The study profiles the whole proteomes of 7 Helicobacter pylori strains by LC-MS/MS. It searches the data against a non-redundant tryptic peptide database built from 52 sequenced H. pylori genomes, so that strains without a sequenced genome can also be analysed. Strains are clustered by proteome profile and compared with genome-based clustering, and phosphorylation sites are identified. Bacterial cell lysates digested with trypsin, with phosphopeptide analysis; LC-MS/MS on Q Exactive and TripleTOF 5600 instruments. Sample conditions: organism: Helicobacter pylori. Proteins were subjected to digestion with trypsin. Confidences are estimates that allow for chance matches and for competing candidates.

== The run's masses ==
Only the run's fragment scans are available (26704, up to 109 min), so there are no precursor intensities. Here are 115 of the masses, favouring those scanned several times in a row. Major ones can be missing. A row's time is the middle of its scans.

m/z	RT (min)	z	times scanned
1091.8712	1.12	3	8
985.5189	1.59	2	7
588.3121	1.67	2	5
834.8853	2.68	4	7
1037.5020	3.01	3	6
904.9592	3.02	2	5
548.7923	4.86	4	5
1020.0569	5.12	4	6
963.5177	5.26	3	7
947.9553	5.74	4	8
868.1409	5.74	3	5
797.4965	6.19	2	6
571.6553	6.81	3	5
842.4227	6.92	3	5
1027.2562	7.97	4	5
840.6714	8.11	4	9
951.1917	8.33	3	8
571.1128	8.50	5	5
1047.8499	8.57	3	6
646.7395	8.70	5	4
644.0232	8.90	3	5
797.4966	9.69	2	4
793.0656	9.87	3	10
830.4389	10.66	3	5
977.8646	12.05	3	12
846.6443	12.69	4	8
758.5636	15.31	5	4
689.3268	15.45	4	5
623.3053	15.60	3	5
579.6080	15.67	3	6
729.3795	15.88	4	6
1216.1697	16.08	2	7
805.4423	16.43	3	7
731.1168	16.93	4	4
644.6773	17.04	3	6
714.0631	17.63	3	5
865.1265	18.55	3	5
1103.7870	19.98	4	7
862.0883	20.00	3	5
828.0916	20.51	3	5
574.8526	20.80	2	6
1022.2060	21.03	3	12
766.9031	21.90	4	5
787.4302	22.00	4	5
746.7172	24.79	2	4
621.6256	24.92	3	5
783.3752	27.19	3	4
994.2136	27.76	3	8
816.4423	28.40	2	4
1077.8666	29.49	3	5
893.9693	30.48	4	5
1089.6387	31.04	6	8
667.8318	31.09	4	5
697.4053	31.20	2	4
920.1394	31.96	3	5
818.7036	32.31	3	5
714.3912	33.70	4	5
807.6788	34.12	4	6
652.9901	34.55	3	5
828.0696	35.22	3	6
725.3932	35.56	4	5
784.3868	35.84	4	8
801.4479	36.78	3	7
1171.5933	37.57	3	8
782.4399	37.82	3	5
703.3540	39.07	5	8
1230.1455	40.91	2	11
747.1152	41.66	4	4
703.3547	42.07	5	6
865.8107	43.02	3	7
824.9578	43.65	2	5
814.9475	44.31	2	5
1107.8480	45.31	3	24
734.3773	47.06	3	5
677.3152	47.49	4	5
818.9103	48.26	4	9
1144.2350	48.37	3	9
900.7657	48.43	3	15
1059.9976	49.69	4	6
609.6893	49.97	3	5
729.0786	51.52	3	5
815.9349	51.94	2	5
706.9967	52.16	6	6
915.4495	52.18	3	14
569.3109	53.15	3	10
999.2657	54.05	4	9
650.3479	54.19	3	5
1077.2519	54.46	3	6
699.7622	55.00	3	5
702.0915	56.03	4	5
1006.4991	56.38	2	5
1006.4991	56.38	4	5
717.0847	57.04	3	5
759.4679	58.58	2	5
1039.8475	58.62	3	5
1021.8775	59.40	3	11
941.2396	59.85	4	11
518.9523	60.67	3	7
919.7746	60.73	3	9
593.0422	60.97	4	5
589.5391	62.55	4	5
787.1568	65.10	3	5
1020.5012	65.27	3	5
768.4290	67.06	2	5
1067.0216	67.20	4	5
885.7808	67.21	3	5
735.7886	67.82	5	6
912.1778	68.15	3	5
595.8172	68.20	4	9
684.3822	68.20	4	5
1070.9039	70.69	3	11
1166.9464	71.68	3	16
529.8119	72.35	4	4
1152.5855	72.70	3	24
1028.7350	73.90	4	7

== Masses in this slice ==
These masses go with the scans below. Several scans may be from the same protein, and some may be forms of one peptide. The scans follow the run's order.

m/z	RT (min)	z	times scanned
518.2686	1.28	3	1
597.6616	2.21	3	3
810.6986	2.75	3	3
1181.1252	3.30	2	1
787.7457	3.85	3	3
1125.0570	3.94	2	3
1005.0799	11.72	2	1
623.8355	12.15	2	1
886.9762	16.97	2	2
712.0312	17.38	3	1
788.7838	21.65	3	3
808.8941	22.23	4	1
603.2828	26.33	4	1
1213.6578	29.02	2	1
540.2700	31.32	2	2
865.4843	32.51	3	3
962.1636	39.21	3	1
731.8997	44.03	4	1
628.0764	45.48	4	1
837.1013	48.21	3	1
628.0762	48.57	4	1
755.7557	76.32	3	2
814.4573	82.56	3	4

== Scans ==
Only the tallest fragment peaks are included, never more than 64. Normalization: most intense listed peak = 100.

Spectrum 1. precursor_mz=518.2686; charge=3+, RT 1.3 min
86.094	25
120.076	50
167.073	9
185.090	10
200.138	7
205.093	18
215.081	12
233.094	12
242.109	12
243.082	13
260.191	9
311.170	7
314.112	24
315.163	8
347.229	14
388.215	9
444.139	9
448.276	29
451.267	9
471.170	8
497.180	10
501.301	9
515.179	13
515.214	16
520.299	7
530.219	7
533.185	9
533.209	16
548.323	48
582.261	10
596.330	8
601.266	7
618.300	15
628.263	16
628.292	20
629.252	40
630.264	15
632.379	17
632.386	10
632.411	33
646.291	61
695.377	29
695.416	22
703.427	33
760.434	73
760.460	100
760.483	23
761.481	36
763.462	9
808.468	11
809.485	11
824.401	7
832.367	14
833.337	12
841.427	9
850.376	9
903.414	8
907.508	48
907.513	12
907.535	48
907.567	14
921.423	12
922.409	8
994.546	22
Call: EMASNIFGAIATSLK
How sure: 0.99
Ion assignments: 347.23 -> y3 | 448.28 -> y4 | 632.39 -> y6 | 703.43 -> y7 | 760.46 -> y8 | 907.54 -> y9 | 533.21 -> b5 | 646.29 -> b6 | 850.38 -> b8 | 921.42 -> b9 | 501.30 -> y5-H2O | 243.08 -> b2-H2O | 314.11 -> b3-H2O | 629.25 -> b6-NH3 | 832.37 -> b8-H2O | 833.34 -> b8-NH3 | 903.41 -> b9-H2O | 233.09 -> a2 | 86.09 -> imm L/I

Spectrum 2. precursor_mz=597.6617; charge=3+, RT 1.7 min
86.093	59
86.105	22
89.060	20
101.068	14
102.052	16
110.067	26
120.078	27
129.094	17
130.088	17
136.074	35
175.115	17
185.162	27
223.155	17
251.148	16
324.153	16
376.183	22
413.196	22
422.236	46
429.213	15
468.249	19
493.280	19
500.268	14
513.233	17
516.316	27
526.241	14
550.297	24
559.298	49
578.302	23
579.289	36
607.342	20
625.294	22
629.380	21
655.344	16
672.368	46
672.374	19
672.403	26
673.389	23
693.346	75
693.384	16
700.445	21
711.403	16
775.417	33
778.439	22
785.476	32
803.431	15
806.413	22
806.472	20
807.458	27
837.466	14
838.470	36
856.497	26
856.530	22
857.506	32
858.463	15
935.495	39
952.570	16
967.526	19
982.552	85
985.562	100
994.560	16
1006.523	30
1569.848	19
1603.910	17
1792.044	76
Call: (-17.03)-QQLKDPIEAILHFGAK
How sure: 0.90
Ion assignments: 422.24 -> y4 | 559.30 -> y5 | 672.37 -> y6 | 785.48 -> y7 | 856.50 -> y8 | 985.56 -> y9 | 493.28 -> y9^2+ | 693.35 -> b6 | 935.50 -> b8 | 468.25 -> b8^2+ | 1006.52 -> b9 | 130.09 -> y1-NH3 | 655.34 -> y6-NH3 | 967.53 -> y9-H2O | 711.40 -> y13-NH3^2+ | 578.30 -> b5-H2O | 579.29 -> b5-NH3 | 413.20 -> int. HFGA | 120.08 -> imm F

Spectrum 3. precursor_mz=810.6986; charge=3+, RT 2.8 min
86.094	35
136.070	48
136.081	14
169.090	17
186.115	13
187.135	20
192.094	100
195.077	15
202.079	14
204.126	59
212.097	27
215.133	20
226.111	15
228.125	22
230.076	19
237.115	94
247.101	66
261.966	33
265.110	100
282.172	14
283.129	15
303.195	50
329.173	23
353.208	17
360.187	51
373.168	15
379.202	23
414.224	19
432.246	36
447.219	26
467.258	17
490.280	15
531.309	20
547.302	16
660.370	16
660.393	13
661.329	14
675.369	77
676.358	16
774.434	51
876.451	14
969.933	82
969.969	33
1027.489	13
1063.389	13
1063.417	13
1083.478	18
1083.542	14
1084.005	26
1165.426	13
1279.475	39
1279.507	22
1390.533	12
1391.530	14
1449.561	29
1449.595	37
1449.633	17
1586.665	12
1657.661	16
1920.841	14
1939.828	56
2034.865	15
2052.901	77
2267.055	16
Call: no reliable match

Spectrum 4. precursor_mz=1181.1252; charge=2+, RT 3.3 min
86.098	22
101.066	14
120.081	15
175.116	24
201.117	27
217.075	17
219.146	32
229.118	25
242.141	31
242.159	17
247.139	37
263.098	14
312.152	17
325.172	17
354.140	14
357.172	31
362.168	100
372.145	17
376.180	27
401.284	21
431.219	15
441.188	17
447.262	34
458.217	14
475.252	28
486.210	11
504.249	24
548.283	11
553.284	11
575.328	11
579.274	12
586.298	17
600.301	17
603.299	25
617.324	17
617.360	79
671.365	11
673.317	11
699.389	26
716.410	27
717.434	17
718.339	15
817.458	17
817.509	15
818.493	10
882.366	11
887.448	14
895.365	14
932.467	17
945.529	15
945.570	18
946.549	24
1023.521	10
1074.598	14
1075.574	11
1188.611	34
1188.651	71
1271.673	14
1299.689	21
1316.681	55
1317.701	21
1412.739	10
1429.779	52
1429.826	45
Call: VFDIQITDLQNEQTVSEILR
How sure: 0.99
Ion assignments: 175.12 -> y1 | 401.28 -> y3 | 617.36 -> y5 | 945.53 -> y8 | 1074.60 -> y9 | 1188.61 -> y10 | 1316.68 -> y11 | 1429.78 -> y12 | 247.14 -> b2 | 362.17 -> b3 | 475.25 -> b4 | 603.30 -> b5 | 716.41 -> b6 | 817.46 -> b7 | 932.47 -> b8 | 699.39 -> y6-NH3 | 1412.74 -> y12-NH3 | 586.30 -> b5-NH3 | 219.15 -> a2 | 86.10 -> imm L/I | 120.08 -> imm F

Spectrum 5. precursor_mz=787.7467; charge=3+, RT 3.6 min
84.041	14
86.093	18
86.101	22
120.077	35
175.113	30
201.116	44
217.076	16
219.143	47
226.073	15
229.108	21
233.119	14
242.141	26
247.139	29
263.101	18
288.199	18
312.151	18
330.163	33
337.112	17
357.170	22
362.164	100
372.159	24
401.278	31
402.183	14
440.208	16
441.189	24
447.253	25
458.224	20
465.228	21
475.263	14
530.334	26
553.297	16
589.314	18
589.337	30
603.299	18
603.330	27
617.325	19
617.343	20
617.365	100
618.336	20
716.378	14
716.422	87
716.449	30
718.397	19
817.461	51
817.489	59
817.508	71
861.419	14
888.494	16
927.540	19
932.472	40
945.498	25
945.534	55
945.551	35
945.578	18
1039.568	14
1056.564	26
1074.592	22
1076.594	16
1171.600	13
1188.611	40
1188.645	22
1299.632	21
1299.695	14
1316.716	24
Same neutral mass as scan 4, in a different charge state and at about the same time. Shared peaks include scan 4's b2, b4, b7, b8, y5, y8, y9 and y10.
Call: VFDIQITDLQNEQTVSEILR
How sure: 0.99
Ion assignments: 288.20 -> y2 | 530.33 -> y4 | 617.37 -> y5 | 716.42 -> y6 | 817.49 -> y7 | 945.53 -> y8 | 1074.59 -> y9 | 1188.61 -> y10 | 247.14 -> b2 | 475.26 -> b4 | 817.46 -> b7 | 932.47 -> b8 | 927.54 -> y8-H2O | 1056.56 -> y9-H2O | 1171.60 -> y10-NH3 | 1299.63 -> y11-NH3 | 458.22 -> int. QITD

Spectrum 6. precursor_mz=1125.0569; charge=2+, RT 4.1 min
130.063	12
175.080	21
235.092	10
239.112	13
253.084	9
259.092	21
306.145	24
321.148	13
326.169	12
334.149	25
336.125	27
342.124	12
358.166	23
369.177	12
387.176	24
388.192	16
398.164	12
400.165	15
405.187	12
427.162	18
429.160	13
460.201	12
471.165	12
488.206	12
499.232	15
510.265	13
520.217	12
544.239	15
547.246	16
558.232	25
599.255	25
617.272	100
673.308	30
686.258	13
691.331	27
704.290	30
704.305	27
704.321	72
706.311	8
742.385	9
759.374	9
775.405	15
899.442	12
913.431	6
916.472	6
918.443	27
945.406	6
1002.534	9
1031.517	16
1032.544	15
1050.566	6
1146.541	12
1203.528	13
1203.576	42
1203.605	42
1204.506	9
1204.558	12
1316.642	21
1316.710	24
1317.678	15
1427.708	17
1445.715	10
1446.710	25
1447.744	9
Call: FWGSNVIEIGDLTISPDEEK
How sure: 0.99
Ion assignments: 405.19 -> y3 | 520.22 -> y4 | 617.27 -> y5 | 704.31 -> y6 | 918.44 -> y8 | 1031.52 -> y9 | 1146.54 -> y10 | 1203.58 -> y11 | 1316.64 -> y12 | 1445.72 -> y13 | 334.15 -> b2 | 691.33 -> b6 | 599.26 -> y5-H2O | 1427.71 -> y13-H2O | 460.20 -> b4-H2O | 673.31 -> b6-H2O | 342.12 -> int. PDE | 429.16 -> int. SPDE | 471.17 -> int. PDEE

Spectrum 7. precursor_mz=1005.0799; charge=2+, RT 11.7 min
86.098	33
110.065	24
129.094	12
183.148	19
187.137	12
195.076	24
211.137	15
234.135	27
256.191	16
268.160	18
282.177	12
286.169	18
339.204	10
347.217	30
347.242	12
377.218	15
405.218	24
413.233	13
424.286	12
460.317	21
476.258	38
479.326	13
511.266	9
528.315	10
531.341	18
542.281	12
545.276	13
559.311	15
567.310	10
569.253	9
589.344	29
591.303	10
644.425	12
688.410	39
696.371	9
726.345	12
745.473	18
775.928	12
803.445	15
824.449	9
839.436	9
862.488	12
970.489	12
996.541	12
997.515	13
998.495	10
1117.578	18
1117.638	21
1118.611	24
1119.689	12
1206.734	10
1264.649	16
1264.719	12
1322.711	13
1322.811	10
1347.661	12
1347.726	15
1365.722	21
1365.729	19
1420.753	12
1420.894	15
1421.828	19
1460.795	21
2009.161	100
Call: HGPIALVDSNLFTIALLSK
How sure: 0.99
Ion assignments: 460.32 -> y4 | 531.34 -> y5 | 644.43 -> y6 | 745.47 -> y7 | 1119.69 -> y10 | 405.22 -> b4 | 476.26 -> b5 | 589.34 -> b6 | 688.41 -> b7 | 803.45 -> b8 | 1117.58 -> b11 | 559.31 -> b11^2+ | 1264.65 -> b12 | 1365.72 -> b13 | 1347.73 -> b13-H2O | 1460.80 -> b14-H2O | 996.54 -> parent-NH3^2+ | 282.18 -> int. PIA | 86.10 -> imm L/I

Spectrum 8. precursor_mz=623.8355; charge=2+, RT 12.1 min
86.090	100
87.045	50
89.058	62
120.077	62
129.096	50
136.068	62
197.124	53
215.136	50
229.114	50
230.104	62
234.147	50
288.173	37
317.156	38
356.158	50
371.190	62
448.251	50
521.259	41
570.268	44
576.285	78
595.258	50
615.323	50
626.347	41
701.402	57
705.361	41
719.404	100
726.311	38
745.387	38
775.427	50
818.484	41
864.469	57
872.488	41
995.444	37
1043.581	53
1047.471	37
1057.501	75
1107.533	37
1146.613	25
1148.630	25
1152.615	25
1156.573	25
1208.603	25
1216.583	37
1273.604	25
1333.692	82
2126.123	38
Call: none found

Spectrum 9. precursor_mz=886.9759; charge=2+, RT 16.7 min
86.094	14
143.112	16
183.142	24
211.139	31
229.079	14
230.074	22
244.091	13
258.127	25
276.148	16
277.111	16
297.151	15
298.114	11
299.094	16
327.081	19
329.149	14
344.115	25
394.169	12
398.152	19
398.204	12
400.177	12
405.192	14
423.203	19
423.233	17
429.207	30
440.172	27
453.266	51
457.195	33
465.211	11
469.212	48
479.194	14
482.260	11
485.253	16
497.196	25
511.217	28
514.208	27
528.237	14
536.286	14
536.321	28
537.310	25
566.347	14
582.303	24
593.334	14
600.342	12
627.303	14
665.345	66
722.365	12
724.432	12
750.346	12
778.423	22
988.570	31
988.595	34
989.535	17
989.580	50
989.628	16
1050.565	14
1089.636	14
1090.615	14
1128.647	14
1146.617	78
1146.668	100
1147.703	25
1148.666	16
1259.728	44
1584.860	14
Call: unidentified

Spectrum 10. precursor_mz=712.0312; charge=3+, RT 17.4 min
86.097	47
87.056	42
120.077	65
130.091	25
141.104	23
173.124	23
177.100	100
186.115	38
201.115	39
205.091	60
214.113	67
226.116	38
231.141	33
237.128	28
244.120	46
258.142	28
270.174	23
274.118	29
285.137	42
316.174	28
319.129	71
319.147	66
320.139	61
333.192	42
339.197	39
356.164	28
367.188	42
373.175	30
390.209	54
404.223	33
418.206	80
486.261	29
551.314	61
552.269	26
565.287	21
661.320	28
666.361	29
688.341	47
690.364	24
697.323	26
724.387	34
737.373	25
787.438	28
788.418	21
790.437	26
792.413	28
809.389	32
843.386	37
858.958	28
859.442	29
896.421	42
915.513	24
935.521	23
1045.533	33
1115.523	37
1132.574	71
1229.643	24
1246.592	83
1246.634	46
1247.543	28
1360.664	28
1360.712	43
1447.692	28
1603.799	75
Call: none found

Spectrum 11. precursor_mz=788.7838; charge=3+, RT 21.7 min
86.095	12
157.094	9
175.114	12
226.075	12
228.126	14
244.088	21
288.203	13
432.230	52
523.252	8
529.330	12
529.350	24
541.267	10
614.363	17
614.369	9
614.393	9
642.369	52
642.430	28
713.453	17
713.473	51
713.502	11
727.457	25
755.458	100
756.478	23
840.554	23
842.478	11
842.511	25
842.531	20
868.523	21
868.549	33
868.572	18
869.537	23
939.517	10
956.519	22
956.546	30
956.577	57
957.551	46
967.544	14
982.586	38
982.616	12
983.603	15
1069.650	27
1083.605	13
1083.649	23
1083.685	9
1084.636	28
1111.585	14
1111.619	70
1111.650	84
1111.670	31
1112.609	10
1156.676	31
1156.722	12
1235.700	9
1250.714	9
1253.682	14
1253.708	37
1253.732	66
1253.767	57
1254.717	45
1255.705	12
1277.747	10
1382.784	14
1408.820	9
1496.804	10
Call: RFQPILLNEPSINEALQILR
How sure: 0.99
Ion assignments: 288.20 -> y2 | 529.35 -> y4 | 642.43 -> y5 | 713.47 -> y6 | 842.51 -> y7 | 956.55 -> y8 | 1069.65 -> y9 | 1156.68 -> y10 | 1253.73 -> y11 | 1382.78 -> y12 | 1496.80 -> y13 | 432.23 -> b3 | 642.37 -> b5 | 755.46 -> b6 | 868.55 -> b7 | 982.59 -> b8 | 1111.62 -> b9 | 1408.82 -> b12 | 939.52 -> y8-NH3 | 1235.70 -> y11-H2O | 840.55 -> a7 | 86.10 -> imm L/I

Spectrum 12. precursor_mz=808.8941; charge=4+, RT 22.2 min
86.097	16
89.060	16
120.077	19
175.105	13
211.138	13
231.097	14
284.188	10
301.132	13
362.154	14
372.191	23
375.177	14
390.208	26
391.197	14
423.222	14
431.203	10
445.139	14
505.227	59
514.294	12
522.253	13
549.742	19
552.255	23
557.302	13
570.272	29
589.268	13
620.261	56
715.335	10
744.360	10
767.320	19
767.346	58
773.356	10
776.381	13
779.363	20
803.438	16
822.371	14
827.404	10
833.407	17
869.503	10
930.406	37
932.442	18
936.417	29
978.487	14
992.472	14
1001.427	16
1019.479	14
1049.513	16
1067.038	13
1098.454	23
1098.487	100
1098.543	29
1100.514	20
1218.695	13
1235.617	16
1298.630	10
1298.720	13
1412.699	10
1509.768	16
Call: LKEDAESYLGESVTEAVITVPAYFN(+0.98)DSQR
How sure: 0.90
Ion assignments: 390.21 -> y3 | 505.23 -> y4 | 620.26 -> y5 | 767.32 -> y6 | 930.41 -> y7 | 1001.43 -> y8 | 1098.49 -> y9 | 549.74 -> y9^2+ | 557.30 -> b5 | 773.36 -> b7 | 936.42 -> b8 | 1049.51 -> b9 | 372.19 -> y3-H2O | 1298.63 -> b24-NH3^2+ | 86.10 -> imm L/I

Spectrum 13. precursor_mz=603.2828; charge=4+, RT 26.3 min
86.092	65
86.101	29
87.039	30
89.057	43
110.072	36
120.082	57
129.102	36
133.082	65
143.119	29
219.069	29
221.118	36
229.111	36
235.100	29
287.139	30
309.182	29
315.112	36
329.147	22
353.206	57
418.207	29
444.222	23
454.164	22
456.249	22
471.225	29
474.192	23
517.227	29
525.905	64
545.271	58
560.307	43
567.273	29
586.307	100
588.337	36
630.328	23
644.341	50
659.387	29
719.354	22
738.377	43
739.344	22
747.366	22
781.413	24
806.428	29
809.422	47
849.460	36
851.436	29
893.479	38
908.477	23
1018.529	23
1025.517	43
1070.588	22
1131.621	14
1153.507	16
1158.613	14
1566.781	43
Call: none found

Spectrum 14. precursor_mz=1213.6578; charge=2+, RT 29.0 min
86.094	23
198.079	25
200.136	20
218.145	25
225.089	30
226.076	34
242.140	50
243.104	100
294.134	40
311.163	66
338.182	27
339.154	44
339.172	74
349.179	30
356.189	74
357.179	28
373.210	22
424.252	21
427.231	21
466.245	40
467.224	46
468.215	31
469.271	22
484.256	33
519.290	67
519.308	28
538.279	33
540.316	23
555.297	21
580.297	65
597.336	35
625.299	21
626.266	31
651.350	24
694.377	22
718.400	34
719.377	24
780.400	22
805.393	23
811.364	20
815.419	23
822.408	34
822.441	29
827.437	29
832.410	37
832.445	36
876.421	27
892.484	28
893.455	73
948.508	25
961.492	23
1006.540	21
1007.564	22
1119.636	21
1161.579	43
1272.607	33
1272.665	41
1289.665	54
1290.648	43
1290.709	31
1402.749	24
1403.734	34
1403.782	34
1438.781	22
Call: QNIQLNQALIESLENAQGLMAK
How sure: 0.85
Runners-up: QNIQLNQALIQSLENAQGLMAK selected as M+1 (confidence 0.05)
More than one sequence is compatible with the scan.
Ion assignments (first sequence): 519.29 -> y5 | 718.40 -> y7 | 832.45 -> y8 | 961.49 -> y9 | 1161.58 -> y11 | 1290.65 -> y12 | 1403.73 -> y13 | 243.10 -> b2 | 356.19 -> b3 | 484.26 -> b4 | 597.34 -> b5 | 815.42 -> y8-NH3 | 1272.61 -> y12-H2O | 338.18 -> b3-H2O | 339.17 -> b3-NH3 | 466.25 -> b4-H2O | 467.22 -> b4-NH3 | 822.41 -> b7-NH3 | 892.48 -> b8-H2O | 893.46 -> b8-NH3 | 1006.54 -> b9-NH3 | 1119.64 -> b10-NH3 | 357.18 -> int. LEN | 427.23 -> int. LNQA | 86.09 -> imm L/I

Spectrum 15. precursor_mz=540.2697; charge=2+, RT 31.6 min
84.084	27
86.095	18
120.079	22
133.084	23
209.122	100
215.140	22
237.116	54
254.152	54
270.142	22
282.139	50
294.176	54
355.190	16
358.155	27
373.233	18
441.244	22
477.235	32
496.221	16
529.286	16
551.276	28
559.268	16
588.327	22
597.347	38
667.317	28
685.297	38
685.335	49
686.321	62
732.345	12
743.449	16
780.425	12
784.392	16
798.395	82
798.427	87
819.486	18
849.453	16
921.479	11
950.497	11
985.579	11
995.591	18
Call: not identified

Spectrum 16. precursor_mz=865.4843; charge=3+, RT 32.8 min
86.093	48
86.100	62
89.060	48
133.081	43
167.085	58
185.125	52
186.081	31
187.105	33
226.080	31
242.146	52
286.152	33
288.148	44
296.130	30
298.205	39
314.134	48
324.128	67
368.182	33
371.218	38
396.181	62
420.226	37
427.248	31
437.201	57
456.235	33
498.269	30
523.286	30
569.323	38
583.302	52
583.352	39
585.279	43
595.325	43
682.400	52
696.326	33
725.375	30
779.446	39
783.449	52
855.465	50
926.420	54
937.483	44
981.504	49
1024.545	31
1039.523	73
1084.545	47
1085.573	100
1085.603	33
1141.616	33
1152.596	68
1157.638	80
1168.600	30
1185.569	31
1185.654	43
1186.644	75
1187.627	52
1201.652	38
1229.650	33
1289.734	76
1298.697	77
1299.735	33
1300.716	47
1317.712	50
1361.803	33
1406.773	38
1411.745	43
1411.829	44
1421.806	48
Call: unknown

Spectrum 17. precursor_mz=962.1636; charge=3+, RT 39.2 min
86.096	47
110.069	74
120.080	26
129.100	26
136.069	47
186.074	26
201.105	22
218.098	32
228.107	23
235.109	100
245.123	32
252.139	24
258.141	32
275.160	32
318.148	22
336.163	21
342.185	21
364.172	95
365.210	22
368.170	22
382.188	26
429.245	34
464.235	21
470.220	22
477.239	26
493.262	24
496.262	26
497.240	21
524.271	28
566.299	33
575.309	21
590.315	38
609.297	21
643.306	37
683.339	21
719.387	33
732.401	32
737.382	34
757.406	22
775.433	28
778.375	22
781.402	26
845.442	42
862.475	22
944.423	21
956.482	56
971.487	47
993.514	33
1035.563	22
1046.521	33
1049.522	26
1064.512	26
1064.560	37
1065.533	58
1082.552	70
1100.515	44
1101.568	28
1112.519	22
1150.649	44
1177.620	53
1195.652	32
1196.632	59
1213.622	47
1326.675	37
Call: HPFIAINMSAIPEHLLESELFGYQK
How sure: 0.90
Ion assignments: 971.49 -> y8 | 1100.52 -> y9 | 1213.62 -> y10 | 1326.68 -> y11 | 845.44 -> y14^2+ | 1046.52 -> y18^2+ | 382.19 -> b3 | 566.30 -> b5 | 1082.55 -> b10 | 1195.65 -> b11 | 1065.53 -> b19^2+ | 258.14 -> y2-NH3 | 477.24 -> y8-H2O^2+ | 364.17 -> b3-H2O | 775.43 -> b7-H2O | 993.51 -> b9-H2O | 1177.62 -> b11-H2O | 956.48 -> parent-NH3^3+ | 86.10 -> imm L/I | 110.07 -> imm H | 120.08 -> imm F

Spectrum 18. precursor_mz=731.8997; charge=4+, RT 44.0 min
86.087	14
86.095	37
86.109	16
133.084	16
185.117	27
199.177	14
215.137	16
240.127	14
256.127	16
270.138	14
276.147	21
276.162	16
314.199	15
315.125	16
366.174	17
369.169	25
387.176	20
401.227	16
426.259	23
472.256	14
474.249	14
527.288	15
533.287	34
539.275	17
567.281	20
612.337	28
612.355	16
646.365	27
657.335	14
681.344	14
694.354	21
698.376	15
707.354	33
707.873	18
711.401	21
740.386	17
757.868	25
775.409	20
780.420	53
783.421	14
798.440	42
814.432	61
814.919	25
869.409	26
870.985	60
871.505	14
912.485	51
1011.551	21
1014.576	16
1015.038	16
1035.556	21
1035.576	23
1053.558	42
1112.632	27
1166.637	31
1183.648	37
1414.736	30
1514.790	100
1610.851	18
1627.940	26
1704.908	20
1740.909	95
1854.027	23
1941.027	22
Call: unknown

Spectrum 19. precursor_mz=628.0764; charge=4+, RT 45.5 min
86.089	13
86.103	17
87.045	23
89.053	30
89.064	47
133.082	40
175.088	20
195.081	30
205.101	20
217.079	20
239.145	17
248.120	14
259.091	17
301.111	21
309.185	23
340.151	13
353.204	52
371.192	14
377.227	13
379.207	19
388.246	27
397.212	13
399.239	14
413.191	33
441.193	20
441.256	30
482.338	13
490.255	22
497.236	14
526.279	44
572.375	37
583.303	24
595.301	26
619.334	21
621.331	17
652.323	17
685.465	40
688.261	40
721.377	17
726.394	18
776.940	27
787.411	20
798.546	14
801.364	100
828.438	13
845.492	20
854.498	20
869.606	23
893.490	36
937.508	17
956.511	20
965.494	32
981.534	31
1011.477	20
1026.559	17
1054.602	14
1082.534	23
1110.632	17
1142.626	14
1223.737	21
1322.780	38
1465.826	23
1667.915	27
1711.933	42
Call: GHAFLSQTDTEVIAH(+57.02)LLEETLK
How sure: 0.35
Ion assignments: 619.33 -> y5 | 845.49 -> y7 | 1110.63 -> y9 | 1322.78 -> y11 | 776.94 -> y13^2+ | 1667.92 -> y14 | 413.19 -> b4 | 526.28 -> b5 | 371.19 -> b7^2+ | 248.12 -> b3-H2O | 595.30 -> b6-H2O

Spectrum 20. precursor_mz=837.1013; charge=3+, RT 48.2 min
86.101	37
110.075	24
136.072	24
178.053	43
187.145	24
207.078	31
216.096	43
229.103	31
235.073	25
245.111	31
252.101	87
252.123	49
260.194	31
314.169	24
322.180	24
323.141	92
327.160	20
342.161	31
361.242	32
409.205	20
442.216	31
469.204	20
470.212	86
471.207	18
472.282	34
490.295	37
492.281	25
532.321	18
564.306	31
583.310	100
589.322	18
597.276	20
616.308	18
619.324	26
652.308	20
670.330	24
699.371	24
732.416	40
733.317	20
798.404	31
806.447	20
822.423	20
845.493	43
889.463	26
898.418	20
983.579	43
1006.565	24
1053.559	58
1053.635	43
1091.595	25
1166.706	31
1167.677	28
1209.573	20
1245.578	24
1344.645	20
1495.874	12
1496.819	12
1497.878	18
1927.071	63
Call: (+57.02)-GHAFLSQTDTEVIAHLLEETLK
How sure: 0.70
Ion assignments: 260.19 -> y2 | 361.24 -> y3 | 490.30 -> y4 | 619.32 -> y5 | 732.42 -> y6 | 845.49 -> y7 | 323.14 -> b3 | 470.21 -> b4 | 583.31 -> b5 | 670.33 -> b6 | 798.40 -> b7 | 889.46 -> b16^2+ | 472.28 -> y4-H2O | 652.31 -> b6-H2O | 442.22 -> a4

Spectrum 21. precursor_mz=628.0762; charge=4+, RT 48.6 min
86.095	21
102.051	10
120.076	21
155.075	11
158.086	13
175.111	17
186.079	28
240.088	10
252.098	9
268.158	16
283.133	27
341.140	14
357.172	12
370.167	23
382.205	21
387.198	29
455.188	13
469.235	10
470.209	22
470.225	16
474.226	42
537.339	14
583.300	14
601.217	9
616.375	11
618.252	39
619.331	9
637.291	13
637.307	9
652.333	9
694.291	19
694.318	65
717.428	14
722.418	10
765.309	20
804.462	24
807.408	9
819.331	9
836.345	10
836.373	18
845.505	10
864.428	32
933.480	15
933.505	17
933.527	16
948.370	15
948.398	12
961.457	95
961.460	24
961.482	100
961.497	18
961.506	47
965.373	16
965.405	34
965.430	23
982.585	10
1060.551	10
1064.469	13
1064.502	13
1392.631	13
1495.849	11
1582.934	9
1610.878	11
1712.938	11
Call: (+57.02)-GHAFLSQTDTEVIAHLLEETLK
How sure: 0.25
Runners-up: GH(+57.02)AFLSQTDTEVIAHLLEETLK (confidence 0.15)
The fragments leave the site open.
Ion assignments (first sequence): 619.33 -> y5 | 845.51 -> y7 | 1495.85 -> y13 | 1610.88 -> y14 | 470.21 -> b4 | 583.30 -> b5 | 652.33 -> b6-H2O | 86.10 -> imm L/I

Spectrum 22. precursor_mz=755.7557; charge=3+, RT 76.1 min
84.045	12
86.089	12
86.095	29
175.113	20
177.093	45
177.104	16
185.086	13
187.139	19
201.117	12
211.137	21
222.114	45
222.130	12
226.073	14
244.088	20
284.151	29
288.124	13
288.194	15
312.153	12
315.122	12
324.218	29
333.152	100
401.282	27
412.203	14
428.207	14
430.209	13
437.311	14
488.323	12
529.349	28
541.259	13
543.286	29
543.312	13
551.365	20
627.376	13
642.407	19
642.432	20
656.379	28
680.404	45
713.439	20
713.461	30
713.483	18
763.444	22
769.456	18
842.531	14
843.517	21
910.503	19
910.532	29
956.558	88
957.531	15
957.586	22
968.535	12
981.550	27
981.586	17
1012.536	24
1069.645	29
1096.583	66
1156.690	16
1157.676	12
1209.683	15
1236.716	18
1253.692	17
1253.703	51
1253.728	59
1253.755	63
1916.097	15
Compared with scan 11, this peptide measures about 99.08 Da lighter. Shared peaks include that scan's y4, y5, y6, y8, y9, y10 and y11. Moved by the same mass: scan 11's b3 to 333.15 (b2 here), b5 to 543.29 (b4 here), b6 to 656.38 (b5 here), b7 to 769.46 (b6 here), b9 to 1012.54 (b8 here).
Call: (+57.02)-FQPILLNEPSINEALQILR
How sure: 0.75
Ion assignments: 401.28 -> y3 | 529.35 -> y4 | 642.43 -> y5 | 713.46 -> y6 | 956.56 -> y8 | 1069.65 -> y9 | 1156.69 -> y10 | 1253.73 -> y11 | 627.38 -> y11^2+ | 333.15 -> b2 | 430.21 -> b3 | 543.29 -> b4 | 656.38 -> b5 | 769.46 -> b6 | 1012.54 -> b8 | 1236.72 -> y11-NH3 | 1916.10 -> y17-NH3 | 412.20 -> b3-H2O | 177.10 -> a1 | 437.31 -> int. PILL | 541.26 -> int. PSINE | 680.40 -> int. PILLNE | 84.05 -> imm E-H2O | 86.10 -> imm L/I

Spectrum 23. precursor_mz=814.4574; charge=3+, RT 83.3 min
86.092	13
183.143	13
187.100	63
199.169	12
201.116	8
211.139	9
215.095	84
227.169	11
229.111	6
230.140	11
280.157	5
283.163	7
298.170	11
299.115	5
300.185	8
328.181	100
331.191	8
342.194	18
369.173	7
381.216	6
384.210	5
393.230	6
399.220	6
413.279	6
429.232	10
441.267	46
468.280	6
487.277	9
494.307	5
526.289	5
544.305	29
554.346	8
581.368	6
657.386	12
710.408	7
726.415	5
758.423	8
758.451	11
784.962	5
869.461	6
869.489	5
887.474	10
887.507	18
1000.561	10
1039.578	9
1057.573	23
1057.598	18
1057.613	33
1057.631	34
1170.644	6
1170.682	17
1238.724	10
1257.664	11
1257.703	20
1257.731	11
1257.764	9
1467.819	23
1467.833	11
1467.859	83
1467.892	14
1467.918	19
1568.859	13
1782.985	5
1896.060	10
Call: no reliable match

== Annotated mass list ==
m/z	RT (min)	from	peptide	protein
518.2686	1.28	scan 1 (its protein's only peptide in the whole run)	EMASNIFGAIATSLK	fliY (rests on one peptide)
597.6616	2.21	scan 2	(-17.03)-QQLKDPIEAILHFGAK	UDP-glucose 4-epimerase (A0ABD4B601)
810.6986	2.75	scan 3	not assigned	-
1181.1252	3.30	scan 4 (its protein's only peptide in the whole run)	VFDIQITDLQNEQTVSEILR	Cag pathogenicity island protein (A0ABD4B454) (rests on one peptide)
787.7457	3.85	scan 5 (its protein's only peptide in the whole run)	VFDIQITDLQNEQTVSEILR	Cag pathogenicity island protein (A0ABD4B454) (rests on one peptide)
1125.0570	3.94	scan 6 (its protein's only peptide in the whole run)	FWGSNVIEIGDLTISPDEEK	Chemotaxis protein CheY (A0A1A9HAR0) (rests on one peptide)
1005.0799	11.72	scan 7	HGPIALVDSNLFTIALLSK	glmS
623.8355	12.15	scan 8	not assigned	-
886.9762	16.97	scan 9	not assigned	-
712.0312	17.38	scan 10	not assigned	-
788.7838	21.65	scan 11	RFQPILLNEPSINEALQILR	clpB
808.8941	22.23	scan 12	LKEDAESYLGESVTEAVITVPAYFN(+0.98)DSQR	dnaK
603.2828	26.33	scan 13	not assigned	-
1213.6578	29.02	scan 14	QNIQLNQALIESLENAQGLMAK	clpB (or a close relative)
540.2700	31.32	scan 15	not assigned	-
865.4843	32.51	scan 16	not assigned	-
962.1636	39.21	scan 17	HPFIAINMSAIPEHLLESELFGYQK	flgR
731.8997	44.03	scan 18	not assigned	-
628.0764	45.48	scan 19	GHAFLSQTDTEVIAH(+57.02)LLEETLK (only a guess)	glmS, if the peptide is right
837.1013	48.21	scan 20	(+57.02)-GHAFLSQTDTEVIAHLLEETLK (uncertain)	glmS, if the peptide is right
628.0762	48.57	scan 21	(+57.02)-GHAFLSQTDTEVIAHLLEETLK (only a guess)	glmS, if the peptide is right
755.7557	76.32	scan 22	(+57.02)-FQPILLNEPSINEALQILR (uncertain)	clpB, if the peptide is right
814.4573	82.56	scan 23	not assigned	-

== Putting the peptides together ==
- Scans 11 and 14: 2 peptides of Chaperone protein ClpB (clpB, P71404). These scans cover residues 81-102 and 329-348 of its 856 residues. 1 of the peptides could also come from a close relative. Scan 22 may belong here too.